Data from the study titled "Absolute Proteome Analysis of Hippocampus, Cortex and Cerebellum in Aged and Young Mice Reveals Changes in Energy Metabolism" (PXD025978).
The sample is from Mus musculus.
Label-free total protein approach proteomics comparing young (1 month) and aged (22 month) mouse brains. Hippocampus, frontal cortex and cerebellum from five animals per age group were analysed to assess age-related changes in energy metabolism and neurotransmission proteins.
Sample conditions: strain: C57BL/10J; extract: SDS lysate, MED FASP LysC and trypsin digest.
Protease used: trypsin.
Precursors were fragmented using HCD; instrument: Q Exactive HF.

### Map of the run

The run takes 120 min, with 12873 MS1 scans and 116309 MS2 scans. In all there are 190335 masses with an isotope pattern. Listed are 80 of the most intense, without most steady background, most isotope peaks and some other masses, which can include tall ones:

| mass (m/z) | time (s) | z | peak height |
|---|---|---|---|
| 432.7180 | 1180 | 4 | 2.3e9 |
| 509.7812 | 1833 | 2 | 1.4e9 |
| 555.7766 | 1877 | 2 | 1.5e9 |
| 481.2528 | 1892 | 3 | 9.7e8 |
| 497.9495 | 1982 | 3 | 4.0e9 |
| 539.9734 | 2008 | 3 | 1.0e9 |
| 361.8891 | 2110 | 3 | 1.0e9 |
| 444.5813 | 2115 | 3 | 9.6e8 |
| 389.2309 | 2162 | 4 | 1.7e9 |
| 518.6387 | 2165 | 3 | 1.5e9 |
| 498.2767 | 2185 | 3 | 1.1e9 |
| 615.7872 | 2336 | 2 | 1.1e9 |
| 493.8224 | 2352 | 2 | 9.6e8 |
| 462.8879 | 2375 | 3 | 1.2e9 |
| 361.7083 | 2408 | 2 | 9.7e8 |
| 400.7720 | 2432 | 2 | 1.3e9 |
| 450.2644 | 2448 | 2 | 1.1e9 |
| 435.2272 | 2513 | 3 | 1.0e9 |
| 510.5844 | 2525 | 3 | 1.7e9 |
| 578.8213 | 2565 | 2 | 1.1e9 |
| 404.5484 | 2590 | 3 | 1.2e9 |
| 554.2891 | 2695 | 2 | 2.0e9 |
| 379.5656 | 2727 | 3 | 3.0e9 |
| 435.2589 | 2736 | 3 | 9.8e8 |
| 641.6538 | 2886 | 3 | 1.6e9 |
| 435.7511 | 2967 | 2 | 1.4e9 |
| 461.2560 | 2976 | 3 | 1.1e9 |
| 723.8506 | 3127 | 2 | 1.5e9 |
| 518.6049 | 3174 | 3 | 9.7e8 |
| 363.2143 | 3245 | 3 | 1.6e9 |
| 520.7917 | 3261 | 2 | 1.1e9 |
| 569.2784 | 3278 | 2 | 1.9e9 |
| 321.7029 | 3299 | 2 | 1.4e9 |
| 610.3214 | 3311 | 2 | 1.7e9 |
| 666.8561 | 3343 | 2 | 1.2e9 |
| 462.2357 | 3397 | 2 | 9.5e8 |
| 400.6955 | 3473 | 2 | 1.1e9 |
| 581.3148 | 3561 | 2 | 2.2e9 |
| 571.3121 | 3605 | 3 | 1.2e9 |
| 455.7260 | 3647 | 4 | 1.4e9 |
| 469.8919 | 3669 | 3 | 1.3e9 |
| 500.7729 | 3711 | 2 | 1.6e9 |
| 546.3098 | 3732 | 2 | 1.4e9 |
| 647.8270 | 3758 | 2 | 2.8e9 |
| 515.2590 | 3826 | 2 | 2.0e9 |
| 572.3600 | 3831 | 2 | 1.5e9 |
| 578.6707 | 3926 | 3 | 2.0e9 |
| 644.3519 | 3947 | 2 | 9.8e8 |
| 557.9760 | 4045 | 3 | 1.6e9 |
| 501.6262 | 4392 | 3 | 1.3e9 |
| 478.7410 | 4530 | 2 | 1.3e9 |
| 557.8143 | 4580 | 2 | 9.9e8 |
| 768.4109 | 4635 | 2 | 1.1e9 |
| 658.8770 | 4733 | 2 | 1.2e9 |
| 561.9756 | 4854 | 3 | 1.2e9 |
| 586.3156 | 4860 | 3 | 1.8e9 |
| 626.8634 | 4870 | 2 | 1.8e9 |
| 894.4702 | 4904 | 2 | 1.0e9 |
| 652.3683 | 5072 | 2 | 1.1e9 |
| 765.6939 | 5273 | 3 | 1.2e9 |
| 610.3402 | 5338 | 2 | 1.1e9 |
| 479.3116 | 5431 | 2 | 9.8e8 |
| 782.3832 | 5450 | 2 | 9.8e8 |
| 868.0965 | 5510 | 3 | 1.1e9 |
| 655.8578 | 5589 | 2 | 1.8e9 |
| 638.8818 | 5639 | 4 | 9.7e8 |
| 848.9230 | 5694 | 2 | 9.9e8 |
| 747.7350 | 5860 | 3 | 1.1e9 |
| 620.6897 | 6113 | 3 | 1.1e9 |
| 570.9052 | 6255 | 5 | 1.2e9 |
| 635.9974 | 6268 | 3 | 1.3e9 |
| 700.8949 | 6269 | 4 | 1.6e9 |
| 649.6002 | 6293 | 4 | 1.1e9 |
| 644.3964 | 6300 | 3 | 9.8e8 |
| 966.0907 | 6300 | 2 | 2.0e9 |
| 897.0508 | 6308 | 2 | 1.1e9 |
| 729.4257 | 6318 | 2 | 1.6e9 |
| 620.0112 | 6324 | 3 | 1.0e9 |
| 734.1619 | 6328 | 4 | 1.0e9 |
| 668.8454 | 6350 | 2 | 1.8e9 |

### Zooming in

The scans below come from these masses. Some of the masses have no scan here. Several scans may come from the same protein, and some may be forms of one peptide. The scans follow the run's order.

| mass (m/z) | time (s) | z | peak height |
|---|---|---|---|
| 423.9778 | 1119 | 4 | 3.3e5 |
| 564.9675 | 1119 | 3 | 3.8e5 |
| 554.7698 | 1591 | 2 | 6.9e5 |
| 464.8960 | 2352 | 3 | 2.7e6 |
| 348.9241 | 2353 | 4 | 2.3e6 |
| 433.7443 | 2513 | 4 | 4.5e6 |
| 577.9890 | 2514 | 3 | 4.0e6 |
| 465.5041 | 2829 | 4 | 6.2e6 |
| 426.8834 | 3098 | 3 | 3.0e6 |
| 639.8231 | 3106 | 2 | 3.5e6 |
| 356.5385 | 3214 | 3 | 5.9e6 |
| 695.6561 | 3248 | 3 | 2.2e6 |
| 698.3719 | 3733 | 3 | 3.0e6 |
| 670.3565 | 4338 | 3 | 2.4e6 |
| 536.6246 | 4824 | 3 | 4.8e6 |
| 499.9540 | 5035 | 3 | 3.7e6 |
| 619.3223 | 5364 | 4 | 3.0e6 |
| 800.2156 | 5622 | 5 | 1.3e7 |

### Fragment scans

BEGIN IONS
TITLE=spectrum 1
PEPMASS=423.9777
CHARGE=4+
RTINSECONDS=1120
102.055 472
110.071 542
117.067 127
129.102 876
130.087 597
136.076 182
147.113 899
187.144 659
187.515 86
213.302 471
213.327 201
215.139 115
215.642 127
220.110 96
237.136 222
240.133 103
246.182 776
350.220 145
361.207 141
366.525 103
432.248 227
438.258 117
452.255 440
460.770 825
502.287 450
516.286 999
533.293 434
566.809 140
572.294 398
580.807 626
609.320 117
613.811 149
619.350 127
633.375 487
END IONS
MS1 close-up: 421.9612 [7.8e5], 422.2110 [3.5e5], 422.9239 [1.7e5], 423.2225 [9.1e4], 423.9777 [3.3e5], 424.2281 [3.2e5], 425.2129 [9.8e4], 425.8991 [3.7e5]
Call: SRTLTRTSQETADVK
Match confidence: 0.98
Alternatives: none
From: Nuclear pore complex protein Nup93 (Nup93, Q8BJ71)
Assigned peaks: 102.06 (Imm-E), 129.10 (y_1-H2O), 130.09 (y_1-NH3), 147.11 (y_1), 187.14 (internal-TL-CO), 215.14 (internal-TL), 246.18 (y_2), 361.21 (y_3), 432.25 (y_4), 452.26 (b_8^2), 516.29 (b_9^2), 533.29 (y_5), 572.29 (b_10-NH3^2), 580.81 (b_10^2), 609.32 (y_11-H2O^2)

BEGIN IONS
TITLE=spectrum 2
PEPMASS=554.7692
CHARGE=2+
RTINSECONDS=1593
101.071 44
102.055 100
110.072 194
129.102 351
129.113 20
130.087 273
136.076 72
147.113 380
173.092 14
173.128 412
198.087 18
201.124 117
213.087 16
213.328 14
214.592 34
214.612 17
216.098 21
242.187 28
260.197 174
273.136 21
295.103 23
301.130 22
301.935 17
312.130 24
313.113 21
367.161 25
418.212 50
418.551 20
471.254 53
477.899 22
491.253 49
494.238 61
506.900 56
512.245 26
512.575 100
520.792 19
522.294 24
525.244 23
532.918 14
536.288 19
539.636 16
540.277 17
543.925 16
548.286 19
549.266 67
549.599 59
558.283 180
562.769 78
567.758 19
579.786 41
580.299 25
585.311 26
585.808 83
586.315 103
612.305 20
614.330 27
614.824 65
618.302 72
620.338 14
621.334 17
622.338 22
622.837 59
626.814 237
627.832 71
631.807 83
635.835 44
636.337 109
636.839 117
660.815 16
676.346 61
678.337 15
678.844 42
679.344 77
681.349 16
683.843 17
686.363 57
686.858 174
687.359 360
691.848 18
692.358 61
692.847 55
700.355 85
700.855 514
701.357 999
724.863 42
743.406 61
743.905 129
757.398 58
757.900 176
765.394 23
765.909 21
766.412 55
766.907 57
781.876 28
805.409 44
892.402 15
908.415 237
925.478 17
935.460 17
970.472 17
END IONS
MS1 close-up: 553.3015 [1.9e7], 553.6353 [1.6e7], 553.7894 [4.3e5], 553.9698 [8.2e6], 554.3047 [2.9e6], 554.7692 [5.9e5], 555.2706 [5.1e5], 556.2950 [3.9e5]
Call: TVCSNINETK
Match confidence: 0.85
Alternatives: none
From: Phosphatidylinositol 3,4,5-trisphosphate-dependent Rac exchanger 1 protein (Prex1, Q69ZK0)
Assigned peaks: 102.06 (Imm-E), 129.10 (y_1-H2O), 130.09 (y_1-NH3), 147.11 (y_1), 173.13 (a_2), 201.12 (b_2), 491.25 (y_4), 586.32 (y_5-H2O), 618.30 (b_6), 700.36 (y_6-H2O), 701.36 (y_6-NH3), 805.41 (y_7), 908.42 (y_8)

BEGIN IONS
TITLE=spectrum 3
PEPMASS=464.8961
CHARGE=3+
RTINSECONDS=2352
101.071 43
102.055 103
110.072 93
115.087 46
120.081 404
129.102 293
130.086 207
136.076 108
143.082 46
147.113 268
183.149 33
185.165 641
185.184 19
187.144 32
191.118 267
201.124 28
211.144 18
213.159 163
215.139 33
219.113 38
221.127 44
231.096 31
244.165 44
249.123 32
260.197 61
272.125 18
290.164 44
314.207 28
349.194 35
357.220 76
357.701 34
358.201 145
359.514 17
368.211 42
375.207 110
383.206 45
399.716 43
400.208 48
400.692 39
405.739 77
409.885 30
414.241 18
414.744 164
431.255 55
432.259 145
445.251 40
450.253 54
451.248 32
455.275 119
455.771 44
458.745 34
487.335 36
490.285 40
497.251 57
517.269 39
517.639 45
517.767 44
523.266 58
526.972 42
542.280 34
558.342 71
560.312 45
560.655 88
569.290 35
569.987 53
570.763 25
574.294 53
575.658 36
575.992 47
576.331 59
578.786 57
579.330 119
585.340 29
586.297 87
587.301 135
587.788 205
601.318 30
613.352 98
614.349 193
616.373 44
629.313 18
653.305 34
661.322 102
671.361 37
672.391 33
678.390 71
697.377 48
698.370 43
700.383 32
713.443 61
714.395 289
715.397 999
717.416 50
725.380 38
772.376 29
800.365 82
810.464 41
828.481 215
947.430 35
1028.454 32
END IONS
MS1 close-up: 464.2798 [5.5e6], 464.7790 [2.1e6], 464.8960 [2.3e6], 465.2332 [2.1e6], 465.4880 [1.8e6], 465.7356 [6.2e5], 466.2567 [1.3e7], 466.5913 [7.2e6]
Call: AFEETRHFPMK
Match confidence: 0.99
Alternatives: none
From: Phosphatidylinositol 3,4,5-trisphosphate-dependent Rac exchanger 1 protein (Prex1, Q69ZK0)
Assigned peaks: 102.06 (Imm-E), 110.07 (Imm-H), 120.08 (Imm-F), 129.10 (y_1-H2O), 130.09 (y_1-NH3), 147.11 (y_1), 191.12 (a_2), 219.11 (b_2), 375.21 (y_3), 458.75 (y_7^2), 523.27 (y_8^2), 542.28 (internal-TRHF), 578.79 (y_9-H2O^2), 587.79 (y_9^2), 661.32 (y_10^2)

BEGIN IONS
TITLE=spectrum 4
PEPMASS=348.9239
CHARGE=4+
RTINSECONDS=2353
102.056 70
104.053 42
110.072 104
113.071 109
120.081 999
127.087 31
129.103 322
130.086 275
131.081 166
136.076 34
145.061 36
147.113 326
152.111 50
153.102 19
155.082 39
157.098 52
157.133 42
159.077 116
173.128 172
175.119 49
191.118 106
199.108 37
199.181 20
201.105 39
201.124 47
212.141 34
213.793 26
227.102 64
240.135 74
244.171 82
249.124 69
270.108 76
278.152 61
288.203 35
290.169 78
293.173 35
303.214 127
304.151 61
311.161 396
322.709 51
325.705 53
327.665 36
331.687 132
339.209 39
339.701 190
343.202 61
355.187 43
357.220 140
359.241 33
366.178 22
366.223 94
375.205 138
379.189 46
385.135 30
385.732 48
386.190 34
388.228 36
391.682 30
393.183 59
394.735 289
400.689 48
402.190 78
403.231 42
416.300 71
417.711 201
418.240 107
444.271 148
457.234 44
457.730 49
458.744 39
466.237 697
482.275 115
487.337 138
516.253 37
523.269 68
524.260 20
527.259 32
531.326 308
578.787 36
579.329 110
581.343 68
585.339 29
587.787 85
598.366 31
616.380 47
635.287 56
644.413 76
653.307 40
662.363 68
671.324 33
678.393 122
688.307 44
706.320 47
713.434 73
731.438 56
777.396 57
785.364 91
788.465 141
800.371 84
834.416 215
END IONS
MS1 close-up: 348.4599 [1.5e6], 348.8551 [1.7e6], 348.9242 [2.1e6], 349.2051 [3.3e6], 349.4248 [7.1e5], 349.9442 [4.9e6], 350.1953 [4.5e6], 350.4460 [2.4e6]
The same neutral mass as scan 3, in a different charge state and at about the same time. Recurring here: scan 3's y_1, y_3, y_7^2, y_8^2 and y_9^2.
Call: AFEETRHFPMK
Match confidence: 0.99
Alternatives: none
From: Phosphatidylinositol 3,4,5-trisphosphate-dependent Rac exchanger 1 protein (Prex1, Q69ZK0)
Assigned peaks: 102.06 (Imm-E), 104.05 (Imm-M), 110.07 (Imm-H), 120.08 (Imm-F), 129.10 (y_1-H2O), 130.09 (y_1-NH3), 147.11 (y_1), 191.12 (a_2), 201.11 (b_2-H2O), 278.15 (y_2), 375.21 (y_3), 458.74 (y_7^2), 523.27 (y_8^2), 524.26 (internal-ETRH), 578.79 (y_9-H2O^2), 587.79 (y_9^2)
Probable second peptide in the scan: GTVGSILDRK, 3+, precursor 349.20. Ions: 159.08 (b_2), 303.21 (y_2), 418.24 (y_3), 531.33 (y_4), 644.41 (y_5), 731.44 (y_6), 788.47 (y_7)

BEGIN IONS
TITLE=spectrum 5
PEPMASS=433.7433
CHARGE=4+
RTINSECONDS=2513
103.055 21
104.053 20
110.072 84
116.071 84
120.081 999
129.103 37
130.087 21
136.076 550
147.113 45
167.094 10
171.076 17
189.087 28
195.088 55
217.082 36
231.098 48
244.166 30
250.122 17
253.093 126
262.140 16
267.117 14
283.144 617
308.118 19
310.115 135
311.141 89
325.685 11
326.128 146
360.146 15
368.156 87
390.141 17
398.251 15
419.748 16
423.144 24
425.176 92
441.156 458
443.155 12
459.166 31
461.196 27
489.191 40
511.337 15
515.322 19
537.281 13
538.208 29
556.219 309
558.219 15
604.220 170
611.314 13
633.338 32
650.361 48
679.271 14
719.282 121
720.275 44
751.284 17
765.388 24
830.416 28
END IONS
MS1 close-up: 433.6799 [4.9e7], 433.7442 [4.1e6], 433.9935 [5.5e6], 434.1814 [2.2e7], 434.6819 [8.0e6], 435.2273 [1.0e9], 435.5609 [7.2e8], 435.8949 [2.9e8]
Call: QRLIYQGRVLQDDK
Match confidence: 0.90
Alternatives: none
From: Large proline-rich protein BAG6 (Bag6, Q9Z1R2)
Assigned peaks: 129.10 (y_1-H2O), 130.09 (y_1-NH3), 136.08 (Imm-Y), 147.11 (y_1), 189.09 (y_3^2), 262.14 (y_2), 398.25 (b_3), 511.34 (b_4), 611.31 (y_10^2)

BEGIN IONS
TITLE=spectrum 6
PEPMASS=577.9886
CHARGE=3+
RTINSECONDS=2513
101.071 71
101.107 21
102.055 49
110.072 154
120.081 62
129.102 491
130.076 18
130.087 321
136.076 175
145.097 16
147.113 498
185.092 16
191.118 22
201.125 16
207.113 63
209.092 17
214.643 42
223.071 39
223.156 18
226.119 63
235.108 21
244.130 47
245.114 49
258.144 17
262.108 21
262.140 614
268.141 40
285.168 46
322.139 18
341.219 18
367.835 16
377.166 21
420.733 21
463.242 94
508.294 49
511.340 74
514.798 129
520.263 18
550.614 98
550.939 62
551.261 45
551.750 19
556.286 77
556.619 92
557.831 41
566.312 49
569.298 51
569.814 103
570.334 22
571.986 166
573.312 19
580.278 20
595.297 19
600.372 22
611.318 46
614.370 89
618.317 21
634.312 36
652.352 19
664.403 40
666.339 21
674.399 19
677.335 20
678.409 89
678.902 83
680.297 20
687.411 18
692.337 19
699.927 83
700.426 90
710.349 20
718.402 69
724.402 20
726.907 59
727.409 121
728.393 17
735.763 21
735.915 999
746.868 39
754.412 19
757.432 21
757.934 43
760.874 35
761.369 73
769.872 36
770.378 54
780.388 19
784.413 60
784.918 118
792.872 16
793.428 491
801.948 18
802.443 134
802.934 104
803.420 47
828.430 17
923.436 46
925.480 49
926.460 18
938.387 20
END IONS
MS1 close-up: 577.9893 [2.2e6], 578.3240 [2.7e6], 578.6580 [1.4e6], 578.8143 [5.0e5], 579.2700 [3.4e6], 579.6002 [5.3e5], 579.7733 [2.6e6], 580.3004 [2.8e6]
The same neutral mass as scan 5, at another charge and at about the same time. The peaks in common include scan 5's b_4, y_1, y_2 and y_10^2.
Call: QRLIYQGRVLQDDK
Match confidence: 0.99
Alternatives: none
From: Large proline-rich protein BAG6 (Bag6, Q9Z1R2)
Assigned peaks: 101.07 (a_1), 101.11 (Imm-K), 129.10 (y_1-H2O), 130.09 (y_1-NH3), 136.08 (Imm-Y), 147.11 (y_1), 191.12 (b_3-NH3^2), 244.13 (y_2-H2O), 245.11 (y_2-NH3), 262.14 (y_2), 268.14 (b_2-NH3), 285.17 (b_2), 341.22 (internal-VLQ), 377.17 (y_3), 508.29 (b_8^2), 511.34 (b_4), 557.83 (b_9^2), 571.99 (parent-H2O^3), 611.32 (y_10^2), 614.37 (b_10^2), 618.32 (y_5), 674.40 (b_5), 678.41 (b_11^2), 724.40 (y_12^2), 726.91 (b_12-H2O^2), 727.41 (b_12-NH3^2), 735.92 (b_12^2), 784.41 (b_13-H2O^2), 784.92 (b_13-NH3^2), 793.43 (b_13^2)

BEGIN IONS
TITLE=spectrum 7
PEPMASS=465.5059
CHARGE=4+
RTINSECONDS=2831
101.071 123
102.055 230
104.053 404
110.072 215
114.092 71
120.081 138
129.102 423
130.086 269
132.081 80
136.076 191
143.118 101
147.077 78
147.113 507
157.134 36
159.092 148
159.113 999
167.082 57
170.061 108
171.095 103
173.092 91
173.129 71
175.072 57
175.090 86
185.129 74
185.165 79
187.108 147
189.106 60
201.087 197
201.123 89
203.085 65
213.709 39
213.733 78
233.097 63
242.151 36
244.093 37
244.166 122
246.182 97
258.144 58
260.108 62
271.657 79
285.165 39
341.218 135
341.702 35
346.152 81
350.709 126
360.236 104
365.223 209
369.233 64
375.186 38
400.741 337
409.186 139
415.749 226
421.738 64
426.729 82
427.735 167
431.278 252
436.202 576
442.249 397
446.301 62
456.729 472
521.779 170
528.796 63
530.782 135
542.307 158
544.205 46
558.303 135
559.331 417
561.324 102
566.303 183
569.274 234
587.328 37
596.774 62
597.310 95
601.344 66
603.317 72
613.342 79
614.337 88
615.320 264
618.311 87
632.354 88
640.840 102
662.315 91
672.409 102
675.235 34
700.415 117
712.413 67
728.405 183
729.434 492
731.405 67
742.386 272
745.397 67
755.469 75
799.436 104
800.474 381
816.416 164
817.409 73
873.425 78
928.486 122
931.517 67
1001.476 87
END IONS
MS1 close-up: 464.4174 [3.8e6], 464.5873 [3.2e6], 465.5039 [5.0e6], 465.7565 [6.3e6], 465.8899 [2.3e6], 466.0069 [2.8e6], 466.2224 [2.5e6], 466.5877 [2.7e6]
Call: SVQRGSLAEMAGLQAGRK
Match confidence: 0.99
Alternatives: none
From: Phosphatidylinositol 3,4,5-trisphosphate-dependent Rac exchanger 1 protein (Prex1, Q69ZK0)
Assigned peaks: 101.07 (Imm-Q), 102.06 (Imm-E), 104.05 (Imm-M), 129.10 (y_1-H2O), 130.09 (y_1-NH3), 147.11 (y_1), 157.13 (internal-LA-CO), 159.11 (a_2), 173.09 (internal-AE-CO), 173.13 (internal-SL-CO), 175.09 (internal-MA-CO), 185.13 (internal-LA), 187.11 (b_2), 201.09 (internal-AE), 201.12 (internal-SL), 203.09 (internal-MA), 242.15 (internal-LQ), 258.14 (internal-GSL), 260.11 (internal-MAG), 271.66 (y_5-NH3^2), 285.17 (internal-QR), 360.24 (y_3), 365.22 (y_7^2), 400.74 (y_8^2), 521.78 (y_10-H2O^2), 530.78 (y_10^2), 542.31 (y_5-NH3), 558.30 (y_16^3), 559.33 (y_5), 566.30 (y_11^2), 587.33 (a_6), 597.31 (b_6-H2O), 615.32 (b_6), 672.41 (y_6), 700.42 (a_7), 712.41 (y_7-NH3), 728.41 (b_7), 729.43 (y_7), 799.44 (b_8), 800.47 (y_8), 928.49 (b_9), 931.52 (y_9)

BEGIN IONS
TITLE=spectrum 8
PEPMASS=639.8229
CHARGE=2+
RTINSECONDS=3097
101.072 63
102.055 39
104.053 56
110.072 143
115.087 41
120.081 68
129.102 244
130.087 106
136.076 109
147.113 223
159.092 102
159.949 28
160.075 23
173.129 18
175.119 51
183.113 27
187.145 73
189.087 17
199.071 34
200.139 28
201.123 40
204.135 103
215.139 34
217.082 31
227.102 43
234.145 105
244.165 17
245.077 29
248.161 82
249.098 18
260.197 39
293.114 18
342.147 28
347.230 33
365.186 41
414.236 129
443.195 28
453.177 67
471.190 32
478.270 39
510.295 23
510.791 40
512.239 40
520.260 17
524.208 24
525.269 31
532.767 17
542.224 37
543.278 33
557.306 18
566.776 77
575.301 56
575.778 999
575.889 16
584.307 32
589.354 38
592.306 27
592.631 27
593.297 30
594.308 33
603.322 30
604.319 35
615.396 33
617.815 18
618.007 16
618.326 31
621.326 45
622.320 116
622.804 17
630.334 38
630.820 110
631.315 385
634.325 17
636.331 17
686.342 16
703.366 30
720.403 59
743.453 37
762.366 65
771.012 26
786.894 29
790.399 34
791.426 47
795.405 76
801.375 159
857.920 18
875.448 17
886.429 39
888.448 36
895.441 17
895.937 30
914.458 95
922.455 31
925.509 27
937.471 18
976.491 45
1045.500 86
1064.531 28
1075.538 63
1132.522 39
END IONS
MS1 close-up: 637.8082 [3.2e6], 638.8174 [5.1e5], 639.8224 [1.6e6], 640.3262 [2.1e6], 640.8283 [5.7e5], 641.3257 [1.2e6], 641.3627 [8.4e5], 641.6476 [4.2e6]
Call: ARSELEDIMSK
Match confidence: 0.98
Alternatives: none
From: Phosphatidylinositol 3,4,5-trisphosphate-dependent Rac exchanger 1 protein (Prex1, Q69ZK0)
Assigned peaks: 102.06 (Imm-E), 104.05 (Imm-M), 129.10 (y_1-H2O), 130.09 (y_1-NH3), 147.11 (y_1), 234.15 (y_2), 365.19 (y_3), 478.27 (y_4), 557.31 (b_5), 593.30 (y_5), 630.82 (parent-H2O^2), 631.32 (parent-NH3^2), 686.34 (b_6), 801.38 (b_7), 914.46 (b_8), 1045.50 (b_9), 1132.52 (b_10)

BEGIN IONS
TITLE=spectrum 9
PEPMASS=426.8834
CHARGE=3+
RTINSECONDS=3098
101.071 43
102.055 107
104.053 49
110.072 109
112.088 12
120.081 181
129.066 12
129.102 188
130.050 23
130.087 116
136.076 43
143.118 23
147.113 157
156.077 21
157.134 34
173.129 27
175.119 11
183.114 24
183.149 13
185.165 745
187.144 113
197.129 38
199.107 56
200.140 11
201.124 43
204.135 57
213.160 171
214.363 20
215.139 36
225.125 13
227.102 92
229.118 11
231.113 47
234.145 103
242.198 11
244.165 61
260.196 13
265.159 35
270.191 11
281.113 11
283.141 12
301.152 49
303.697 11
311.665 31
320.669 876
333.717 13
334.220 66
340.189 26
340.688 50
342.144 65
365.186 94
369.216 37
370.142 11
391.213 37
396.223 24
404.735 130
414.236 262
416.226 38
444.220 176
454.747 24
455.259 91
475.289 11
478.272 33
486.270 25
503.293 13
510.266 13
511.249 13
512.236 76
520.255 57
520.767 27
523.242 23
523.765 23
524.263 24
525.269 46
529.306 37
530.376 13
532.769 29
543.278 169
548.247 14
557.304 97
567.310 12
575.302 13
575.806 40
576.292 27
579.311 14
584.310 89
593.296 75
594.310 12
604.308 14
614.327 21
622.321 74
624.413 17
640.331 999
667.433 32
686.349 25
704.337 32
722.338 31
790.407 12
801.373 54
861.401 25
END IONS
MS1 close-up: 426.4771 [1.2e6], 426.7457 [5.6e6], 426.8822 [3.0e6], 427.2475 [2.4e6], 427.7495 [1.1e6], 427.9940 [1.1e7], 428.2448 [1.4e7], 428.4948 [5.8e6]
Same neutral mass as scan 8, in a different charge state and at about the same time. Shared peaks include that scan's b_5, b_6, b_7, y_1, y_2, y_3, y_4 and y_5.
Call: ARSELEDIMSK
Match confidence: 0.90
Alternatives: none
From: Phosphatidylinositol 3,4,5-trisphosphate-dependent Rac exchanger 1 protein (Prex1, Q69ZK0)
Assigned peaks: 102.06 (Imm-E), 104.05 (Imm-M), 112.09 (Imm-R-NH3), 129.10 (y_1-H2O), 130.09 (y_1-NH3), 147.11 (y_1), 234.15 (y_2), 365.19 (y_3), 416.23 (a_4), 444.22 (b_4), 478.27 (y_4), 529.31 (a_5), 557.30 (b_5), 593.30 (y_5), 604.31 (y_10^2), 686.35 (b_6), 722.34 (y_6), 801.37 (b_7)

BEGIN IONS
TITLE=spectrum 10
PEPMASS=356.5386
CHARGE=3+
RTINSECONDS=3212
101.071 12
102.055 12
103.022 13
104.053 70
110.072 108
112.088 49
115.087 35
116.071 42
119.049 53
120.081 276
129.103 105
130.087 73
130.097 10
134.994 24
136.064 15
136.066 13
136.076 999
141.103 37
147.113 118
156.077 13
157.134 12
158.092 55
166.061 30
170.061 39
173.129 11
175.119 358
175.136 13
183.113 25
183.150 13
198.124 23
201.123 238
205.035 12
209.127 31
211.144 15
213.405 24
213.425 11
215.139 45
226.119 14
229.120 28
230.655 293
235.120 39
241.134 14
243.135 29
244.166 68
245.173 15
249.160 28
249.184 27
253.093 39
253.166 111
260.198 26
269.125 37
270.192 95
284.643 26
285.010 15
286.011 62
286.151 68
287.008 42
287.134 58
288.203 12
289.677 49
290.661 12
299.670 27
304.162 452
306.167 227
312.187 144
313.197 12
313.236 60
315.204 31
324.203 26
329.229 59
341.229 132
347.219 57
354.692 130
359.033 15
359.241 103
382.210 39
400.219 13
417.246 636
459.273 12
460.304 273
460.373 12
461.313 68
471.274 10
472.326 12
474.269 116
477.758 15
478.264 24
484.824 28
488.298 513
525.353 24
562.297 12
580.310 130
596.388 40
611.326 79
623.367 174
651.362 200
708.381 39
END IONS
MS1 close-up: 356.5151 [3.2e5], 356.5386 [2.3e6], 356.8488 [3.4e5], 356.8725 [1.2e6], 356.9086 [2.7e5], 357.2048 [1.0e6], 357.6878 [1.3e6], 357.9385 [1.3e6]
Call: LRAFYLER
Match confidence: 0.99
Alternatives: none
From: Phosphatidylinositol 3,4,5-trisphosphate-dependent Rac exchanger 1 protein (Prex1, Q69ZK0)
Assigned peaks: 102.06 (Imm-E), 112.09 (Imm-R-NH3), 120.08 (Imm-F), 136.08 (Imm-Y), 158.09 (y_1-NH3), 175.12 (y_1), 209.13 (y_3^2), 215.14 (internal-LE-CO), 243.14 (internal-LE), 253.17 (b_2-NH3), 270.19 (b_2), 286.15 (y_2-H2O), 287.13 (y_2-NH3), 290.66 (y_4^2), 304.16 (y_2), 313.24 (a_3), 324.20 (b_3-NH3), 341.23 (b_3), 400.22 (y_3-NH3), 417.25 (y_3), 460.30 (a_4), 471.27 (b_4-NH3), 477.76 (y_7^2), 488.30 (b_4), 562.30 (y_4-H2O), 580.31 (y_4), 623.37 (a_5), 651.36 (b_5)
Probable second peptide in the scan: DLMPHDLAR, 3+, precursor 356.52. Ions: 229.12 (b_2), 359.24 (y_3), 474.27 (y_4), 611.33 (y_5), 708.38 (y_6)

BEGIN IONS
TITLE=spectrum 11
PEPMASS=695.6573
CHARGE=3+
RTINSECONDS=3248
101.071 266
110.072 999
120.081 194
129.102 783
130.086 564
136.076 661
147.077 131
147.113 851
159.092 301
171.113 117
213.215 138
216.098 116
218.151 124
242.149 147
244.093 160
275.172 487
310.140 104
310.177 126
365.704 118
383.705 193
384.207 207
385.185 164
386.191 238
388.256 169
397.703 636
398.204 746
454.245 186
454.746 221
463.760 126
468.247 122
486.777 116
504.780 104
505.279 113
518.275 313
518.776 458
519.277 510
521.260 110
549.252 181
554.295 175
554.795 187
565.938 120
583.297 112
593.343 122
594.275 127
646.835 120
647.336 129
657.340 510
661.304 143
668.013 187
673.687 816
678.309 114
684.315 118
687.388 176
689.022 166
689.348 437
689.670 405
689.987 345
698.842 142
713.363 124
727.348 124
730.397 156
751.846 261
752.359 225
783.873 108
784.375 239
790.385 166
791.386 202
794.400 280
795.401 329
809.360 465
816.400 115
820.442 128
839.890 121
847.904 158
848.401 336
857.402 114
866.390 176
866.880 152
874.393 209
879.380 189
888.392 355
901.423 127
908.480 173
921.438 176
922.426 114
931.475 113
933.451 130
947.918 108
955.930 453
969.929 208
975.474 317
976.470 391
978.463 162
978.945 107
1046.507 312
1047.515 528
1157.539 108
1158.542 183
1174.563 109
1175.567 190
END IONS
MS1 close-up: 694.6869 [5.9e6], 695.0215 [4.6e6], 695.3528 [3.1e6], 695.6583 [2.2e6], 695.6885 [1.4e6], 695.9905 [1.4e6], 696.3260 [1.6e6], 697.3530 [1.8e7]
Call: NEQVMYRFRYDDGTYK
Match confidence: 0.90
Alternatives: none
From: Phosphatidylinositol 3,4,5-trisphosphate-dependent Rac exchanger 1 protein (Prex1, Q69ZK0)
Assigned peaks: 101.07 (Imm-Q), 120.08 (Imm-F), 129.10 (y_1-H2O), 130.09 (y_1-NH3), 136.08 (Imm-Y), 147.08 (y_2-NH3^2), 147.11 (y_1), 216.10 (a_2), 244.09 (b_2), 310.18 (y_2), 468.25 (y_4), 689.99 (parent-NH3^3), 751.85 (b_11^2), 809.36 (b_12^2), 848.40 (y_13-H2O^2), 857.40 (y_13^2), 888.39 (b_14^2), 969.93 (b_15^2)

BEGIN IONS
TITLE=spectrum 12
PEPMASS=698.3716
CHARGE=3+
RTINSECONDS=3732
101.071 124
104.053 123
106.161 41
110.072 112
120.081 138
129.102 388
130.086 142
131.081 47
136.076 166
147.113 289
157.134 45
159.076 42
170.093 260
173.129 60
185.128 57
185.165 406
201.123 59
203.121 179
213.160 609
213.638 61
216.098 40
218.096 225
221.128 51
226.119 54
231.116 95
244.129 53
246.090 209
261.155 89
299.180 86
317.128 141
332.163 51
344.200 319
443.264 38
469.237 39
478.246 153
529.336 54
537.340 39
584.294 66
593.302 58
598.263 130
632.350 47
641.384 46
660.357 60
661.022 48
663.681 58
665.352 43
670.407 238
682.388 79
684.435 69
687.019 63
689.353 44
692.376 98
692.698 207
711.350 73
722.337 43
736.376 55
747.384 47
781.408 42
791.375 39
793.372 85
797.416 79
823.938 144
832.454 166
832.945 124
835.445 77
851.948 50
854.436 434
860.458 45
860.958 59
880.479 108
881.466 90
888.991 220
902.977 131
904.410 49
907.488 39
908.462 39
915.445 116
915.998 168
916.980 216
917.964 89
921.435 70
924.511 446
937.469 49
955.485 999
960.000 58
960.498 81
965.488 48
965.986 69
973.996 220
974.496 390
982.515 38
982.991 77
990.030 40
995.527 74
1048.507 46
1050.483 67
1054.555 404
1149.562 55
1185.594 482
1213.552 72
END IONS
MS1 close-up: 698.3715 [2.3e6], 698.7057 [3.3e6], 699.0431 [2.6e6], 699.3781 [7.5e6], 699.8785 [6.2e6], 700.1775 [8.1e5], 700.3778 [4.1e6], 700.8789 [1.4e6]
Call: NMALSIAERYRAQGISANK
Match confidence: 0.99
Alternatives: none
From: Nuclear pore complex protein Nup93 (Nup93, Q8BJ71)
Assigned peaks: 101.07 (Imm-Q), 104.05 (Imm-M), 129.10 (y_1-H2O), 130.09 (y_1-NH3), 131.08 (y_2^2), 136.08 (Imm-Y), 147.11 (y_1), 218.10 (a_2), 244.13 (y_2-NH3), 246.09 (b_2), 261.16 (y_2), 317.13 (b_3), 632.35 (y_11^2), 660.36 (y_18^3), 692.70 (parent-NH3^3), 781.41 (b_14^2), 823.94 (y_15-NH3^2), 832.45 (y_15^2), 880.48 (y_16-NH3^2), 881.47 (b_16^2), 888.99 (y_16^2), 908.46 (b_17-NH3^2), 916.00 (y_17-NH3^2), 916.98 (b_17^2), 924.51 (y_17^2), 965.49 (b_18-NH3^2), 965.99 (b_18-NH3^2+i), 974.00 (b_18^2), 974.50 (b_18^2+i), 990.03 (y_18^2), 1149.56 (b_10)

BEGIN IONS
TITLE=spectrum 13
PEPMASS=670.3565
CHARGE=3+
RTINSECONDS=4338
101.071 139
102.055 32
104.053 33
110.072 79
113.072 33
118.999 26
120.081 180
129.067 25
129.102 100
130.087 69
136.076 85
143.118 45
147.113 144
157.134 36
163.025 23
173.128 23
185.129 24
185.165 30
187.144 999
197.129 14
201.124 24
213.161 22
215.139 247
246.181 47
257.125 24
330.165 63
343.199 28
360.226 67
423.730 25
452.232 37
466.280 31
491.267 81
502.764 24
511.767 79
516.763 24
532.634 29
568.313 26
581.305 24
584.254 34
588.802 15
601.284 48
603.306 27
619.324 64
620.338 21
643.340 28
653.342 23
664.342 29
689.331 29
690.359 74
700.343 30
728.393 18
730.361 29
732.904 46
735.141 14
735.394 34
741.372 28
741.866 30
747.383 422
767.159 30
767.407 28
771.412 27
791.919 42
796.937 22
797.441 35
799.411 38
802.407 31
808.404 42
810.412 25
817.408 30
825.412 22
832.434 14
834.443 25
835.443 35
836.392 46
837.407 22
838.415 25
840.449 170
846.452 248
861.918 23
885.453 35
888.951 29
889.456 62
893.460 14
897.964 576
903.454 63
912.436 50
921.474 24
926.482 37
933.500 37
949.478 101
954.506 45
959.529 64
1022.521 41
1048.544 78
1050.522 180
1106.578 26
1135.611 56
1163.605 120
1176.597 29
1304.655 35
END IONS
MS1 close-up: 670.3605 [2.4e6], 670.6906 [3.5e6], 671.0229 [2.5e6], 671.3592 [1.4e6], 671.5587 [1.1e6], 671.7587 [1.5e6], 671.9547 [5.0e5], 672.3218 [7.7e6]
Call: TLDSQTRTFIVGAQMNVK
Match confidence: 0.99
Alternatives: none
From: Large proline-rich protein BAG6 (Bag6, Q9Z1R2)
Assigned peaks: 101.07 (Imm-Q), 104.05 (Imm-M), 120.08 (Imm-F), 129.07 (internal-GA), 129.10 (y_1-H2O), 130.09 (y_1-NH3), 147.11 (y_1), 185.17 (internal-IV-CO), 187.14 (a_2), 197.13 (b_2-H2O), 213.16 (internal-IV), 215.14 (b_2), 246.18 (y_2), 257.13 (internal-GAQ), 330.17 (b_3), 343.20 (y_3-NH3), 360.23 (y_3), 423.73 (y_8^2), 452.23 (b_8^2), 491.27 (y_4), 516.76 (b_9-H2O^2), 619.32 (y_5), 690.36 (y_6), 730.36 (y_7-NH3), 732.90 (y_13^2), 747.38 (y_7), 796.94 (y_14^2), 797.44 (y_14^2+i), 802.41 (b_7), 840.45 (y_15^2), 846.45 (y_8), 888.95 (y_16-H2O^2), 889.46 (y_16-NH3^2), 897.96 (y_16^2), 903.45 (b_8), 954.51 (y_17^2), 959.53 (y_9), 1022.52 (a_9), 1050.52 (b_9), 1135.61 (a_10), 1163.61 (b_10)

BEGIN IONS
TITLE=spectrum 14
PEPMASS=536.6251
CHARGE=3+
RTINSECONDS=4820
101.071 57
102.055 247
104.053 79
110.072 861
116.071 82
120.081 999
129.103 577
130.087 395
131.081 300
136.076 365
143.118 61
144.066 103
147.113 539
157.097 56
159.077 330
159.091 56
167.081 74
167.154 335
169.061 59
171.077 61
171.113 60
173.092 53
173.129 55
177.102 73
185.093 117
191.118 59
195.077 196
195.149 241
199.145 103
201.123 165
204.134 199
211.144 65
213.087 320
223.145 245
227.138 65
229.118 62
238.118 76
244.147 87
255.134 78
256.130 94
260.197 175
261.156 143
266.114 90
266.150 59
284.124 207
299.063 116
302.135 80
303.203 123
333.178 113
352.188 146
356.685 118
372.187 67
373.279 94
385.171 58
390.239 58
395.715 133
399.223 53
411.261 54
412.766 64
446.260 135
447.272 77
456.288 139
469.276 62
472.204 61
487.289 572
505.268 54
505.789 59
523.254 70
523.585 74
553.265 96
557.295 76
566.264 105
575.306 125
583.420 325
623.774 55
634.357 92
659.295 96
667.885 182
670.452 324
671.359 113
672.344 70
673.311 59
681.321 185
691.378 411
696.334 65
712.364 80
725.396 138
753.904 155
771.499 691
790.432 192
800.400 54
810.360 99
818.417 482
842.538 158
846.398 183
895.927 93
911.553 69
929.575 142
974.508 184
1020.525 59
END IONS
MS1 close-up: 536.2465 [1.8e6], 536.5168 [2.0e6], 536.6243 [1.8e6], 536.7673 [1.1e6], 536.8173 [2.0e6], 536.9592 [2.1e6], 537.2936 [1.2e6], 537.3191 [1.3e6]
Call: TGDARIGFVGFPSVGK
Match confidence: 0.99
Alternatives: none
From: Developmentally-regulated GTP-binding protein 1 (Drg1, P32233)
Assigned peaks: 120.08 (Imm-F), 129.10 (y_1-H2O), 130.09 (y_1-NH3), 131.08 (a_2), 147.11 (y_1), 159.08 (b_2), 204.13 (y_2), 244.15 (y_5^2), 303.20 (y_3), 390.24 (y_4), 469.28 (y_5-H2O), 487.29 (y_5), 634.36 (y_6), 667.89 (y_13^2), 691.38 (y_7), 725.40 (y_14^2), 753.90 (y_15^2), 800.40 (b_8-H2O), 818.42 (b_8), 974.51 (b_10)

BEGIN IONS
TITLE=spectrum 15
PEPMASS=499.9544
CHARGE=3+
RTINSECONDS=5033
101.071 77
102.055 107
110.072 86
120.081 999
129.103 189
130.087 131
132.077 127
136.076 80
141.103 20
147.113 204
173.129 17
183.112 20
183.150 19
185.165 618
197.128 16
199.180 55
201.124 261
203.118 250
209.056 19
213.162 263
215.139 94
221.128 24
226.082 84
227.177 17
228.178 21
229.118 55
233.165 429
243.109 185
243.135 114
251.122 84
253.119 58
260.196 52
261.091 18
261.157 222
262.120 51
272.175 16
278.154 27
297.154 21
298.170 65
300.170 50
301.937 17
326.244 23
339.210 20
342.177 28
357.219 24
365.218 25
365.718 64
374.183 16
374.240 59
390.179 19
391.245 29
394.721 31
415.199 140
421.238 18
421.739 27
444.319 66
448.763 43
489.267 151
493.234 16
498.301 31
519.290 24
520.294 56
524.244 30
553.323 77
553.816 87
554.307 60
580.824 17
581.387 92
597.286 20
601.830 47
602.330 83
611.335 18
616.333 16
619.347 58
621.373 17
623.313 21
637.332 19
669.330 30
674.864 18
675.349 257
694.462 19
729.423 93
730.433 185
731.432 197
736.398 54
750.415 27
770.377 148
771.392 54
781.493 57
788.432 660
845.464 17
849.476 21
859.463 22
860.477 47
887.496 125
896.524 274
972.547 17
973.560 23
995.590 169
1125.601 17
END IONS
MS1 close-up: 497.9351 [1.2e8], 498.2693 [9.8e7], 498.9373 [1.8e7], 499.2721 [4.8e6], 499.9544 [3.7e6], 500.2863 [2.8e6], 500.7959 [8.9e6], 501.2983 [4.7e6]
Call: LFNQVDSIHALLK
Match confidence: 0.99
Alternatives: none
From: Phosphatidylinositol 3,4,5-trisphosphate-dependent Rac exchanger 1 protein (Prex1, Q69ZK0)
Assigned peaks: 101.07 (Imm-Q), 110.07 (Imm-H), 120.08 (Imm-F), 129.10 (y_1-H2O), 130.09 (y_1-NH3), 147.11 (y_1), 233.17 (a_2), 260.20 (y_2), 261.16 (b_2), 342.18 (internal-NQV), 390.18 (internal-FNQ), 391.25 (y_7^2), 444.32 (y_4), 448.76 (y_8^2), 498.30 (y_9^2), 553.32 (y_10-H2O^2), 553.82 (y_10-NH3^2), 581.39 (y_5), 602.33 (b_5), 619.35 (y_11^2), 694.46 (y_6), 781.49 (y_7), 896.52 (y_8), 995.59 (y_9)

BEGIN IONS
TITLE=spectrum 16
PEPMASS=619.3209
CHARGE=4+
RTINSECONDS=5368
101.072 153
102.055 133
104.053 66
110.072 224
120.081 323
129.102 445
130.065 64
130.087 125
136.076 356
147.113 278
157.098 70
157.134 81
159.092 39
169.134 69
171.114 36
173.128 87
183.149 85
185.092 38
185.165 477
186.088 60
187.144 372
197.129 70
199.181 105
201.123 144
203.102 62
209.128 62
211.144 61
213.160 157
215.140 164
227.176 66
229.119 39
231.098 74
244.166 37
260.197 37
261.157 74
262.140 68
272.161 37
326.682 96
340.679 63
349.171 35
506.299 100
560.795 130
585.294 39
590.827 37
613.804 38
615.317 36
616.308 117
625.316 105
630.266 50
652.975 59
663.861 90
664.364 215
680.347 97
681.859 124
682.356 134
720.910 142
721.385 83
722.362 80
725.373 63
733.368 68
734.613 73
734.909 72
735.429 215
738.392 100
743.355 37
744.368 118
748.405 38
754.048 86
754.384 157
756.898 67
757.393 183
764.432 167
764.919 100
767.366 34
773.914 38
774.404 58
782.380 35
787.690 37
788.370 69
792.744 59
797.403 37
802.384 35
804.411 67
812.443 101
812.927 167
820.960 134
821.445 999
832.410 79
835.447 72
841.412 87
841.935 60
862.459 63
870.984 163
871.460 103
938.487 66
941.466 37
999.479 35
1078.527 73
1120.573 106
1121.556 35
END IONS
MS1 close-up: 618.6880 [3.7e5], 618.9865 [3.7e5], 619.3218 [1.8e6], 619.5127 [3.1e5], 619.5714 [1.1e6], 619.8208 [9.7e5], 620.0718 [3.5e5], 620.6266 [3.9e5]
Call: TEEGVNLGQALLEN[Deamidated]GIIHHVSDK
Match confidence: 0.95
Alternatives: none
From: Phosphatidylinositol 3,4,5-trisphosphate-dependent Rac exchanger 1 protein (Prex1, Q69ZK0)
Assigned peaks: 101.07 (Imm-Q), 102.06 (Imm-E), 110.07 (Imm-H), 129.10 (y_1-H2O), 130.09 (y_1-NH3), 147.11 (y_1), 203.10 (a_2), 231.10 (b_2), 262.14 (y_2), 349.17 (y_3), 560.80 (y_10^2), 585.29 (y_5), 616.31 (y_11-H2O^2), 625.32 (y_11^2), 630.27 (b_6), 681.86 (y_12^2), 682.36 (y_12^2+i), 722.36 (y_6), 738.39 (y_13^2), 743.36 (b_7), 764.92 (y_14-H2O^2), 773.91 (y_14^2), 782.38 (b_8-H2O), 835.45 (y_7), 999.48 (b_10), 1120.57 (y_10)

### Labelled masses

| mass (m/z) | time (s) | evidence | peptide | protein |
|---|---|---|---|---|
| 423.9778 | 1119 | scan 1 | SRTLTRTSQETADVK | Nup93 |
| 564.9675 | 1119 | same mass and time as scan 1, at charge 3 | SRTLTRTSQETADVK | Nup93 |
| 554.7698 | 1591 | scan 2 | TVCSNINETK | Prex1 |
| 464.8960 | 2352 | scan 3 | AFEETRHFPMK | Prex1 |
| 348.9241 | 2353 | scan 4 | AFEETRHFPMK | Prex1 |
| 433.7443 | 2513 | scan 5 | QRLIYQGRVLQDDK | Bag6 |
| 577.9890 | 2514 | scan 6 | QRLIYQGRVLQDDK | Bag6 |
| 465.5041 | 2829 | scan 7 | SVQRGSLAEMAGLQAGRK | Prex1 |
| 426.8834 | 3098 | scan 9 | ARSELEDIMSK | Prex1 |
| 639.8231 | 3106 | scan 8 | ARSELEDIMSK | Prex1 |
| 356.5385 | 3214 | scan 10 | LRAFYLER | Prex1 |
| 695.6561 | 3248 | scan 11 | NEQVMYRFRYDDGTYK | Prex1 |
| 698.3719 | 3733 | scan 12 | NMALSIAERYRAQGISANK | Nup93 |
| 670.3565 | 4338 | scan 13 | TLDSQTRTFIVGAQMNVK | Bag6 |
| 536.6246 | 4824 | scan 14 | TGDARIGFVGFPSVGK | Drg1 |
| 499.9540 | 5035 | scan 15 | LFNQVDSIHALLK | Prex1 |
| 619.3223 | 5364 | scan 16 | TEEGVNLGQALLEN[Deamidated]GIIHHVSDK | Prex1 |
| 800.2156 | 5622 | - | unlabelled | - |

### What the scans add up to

- Scans 1 and 12: 2 peptides of Nuclear pore complex protein Nup93 (Nup93, Q8BJ71). These scans cover residues 45-59 and 665-683 of its 819 residues.
- Scans 2, 3, 4, 7, 8, 9, 10, 11, 15 and 16: 8 peptides of Phosphatidylinositol 3,4,5-trisphosphate-dependent Rac exchanger 1 protein (Prex1, Q69ZK0). These scans cover residues 227-236, 455-477, 482-508, 645-662, 1216-1228, 1235-1245 and 1499-1506 of its 1650 residues.
- Scans 5, 6 and 13: 2 peptides of Large proline-rich protein BAG6 (Bag6, Q9Z1R2). These scans cover residues 23-40 and 57-70 of its 1154 residues.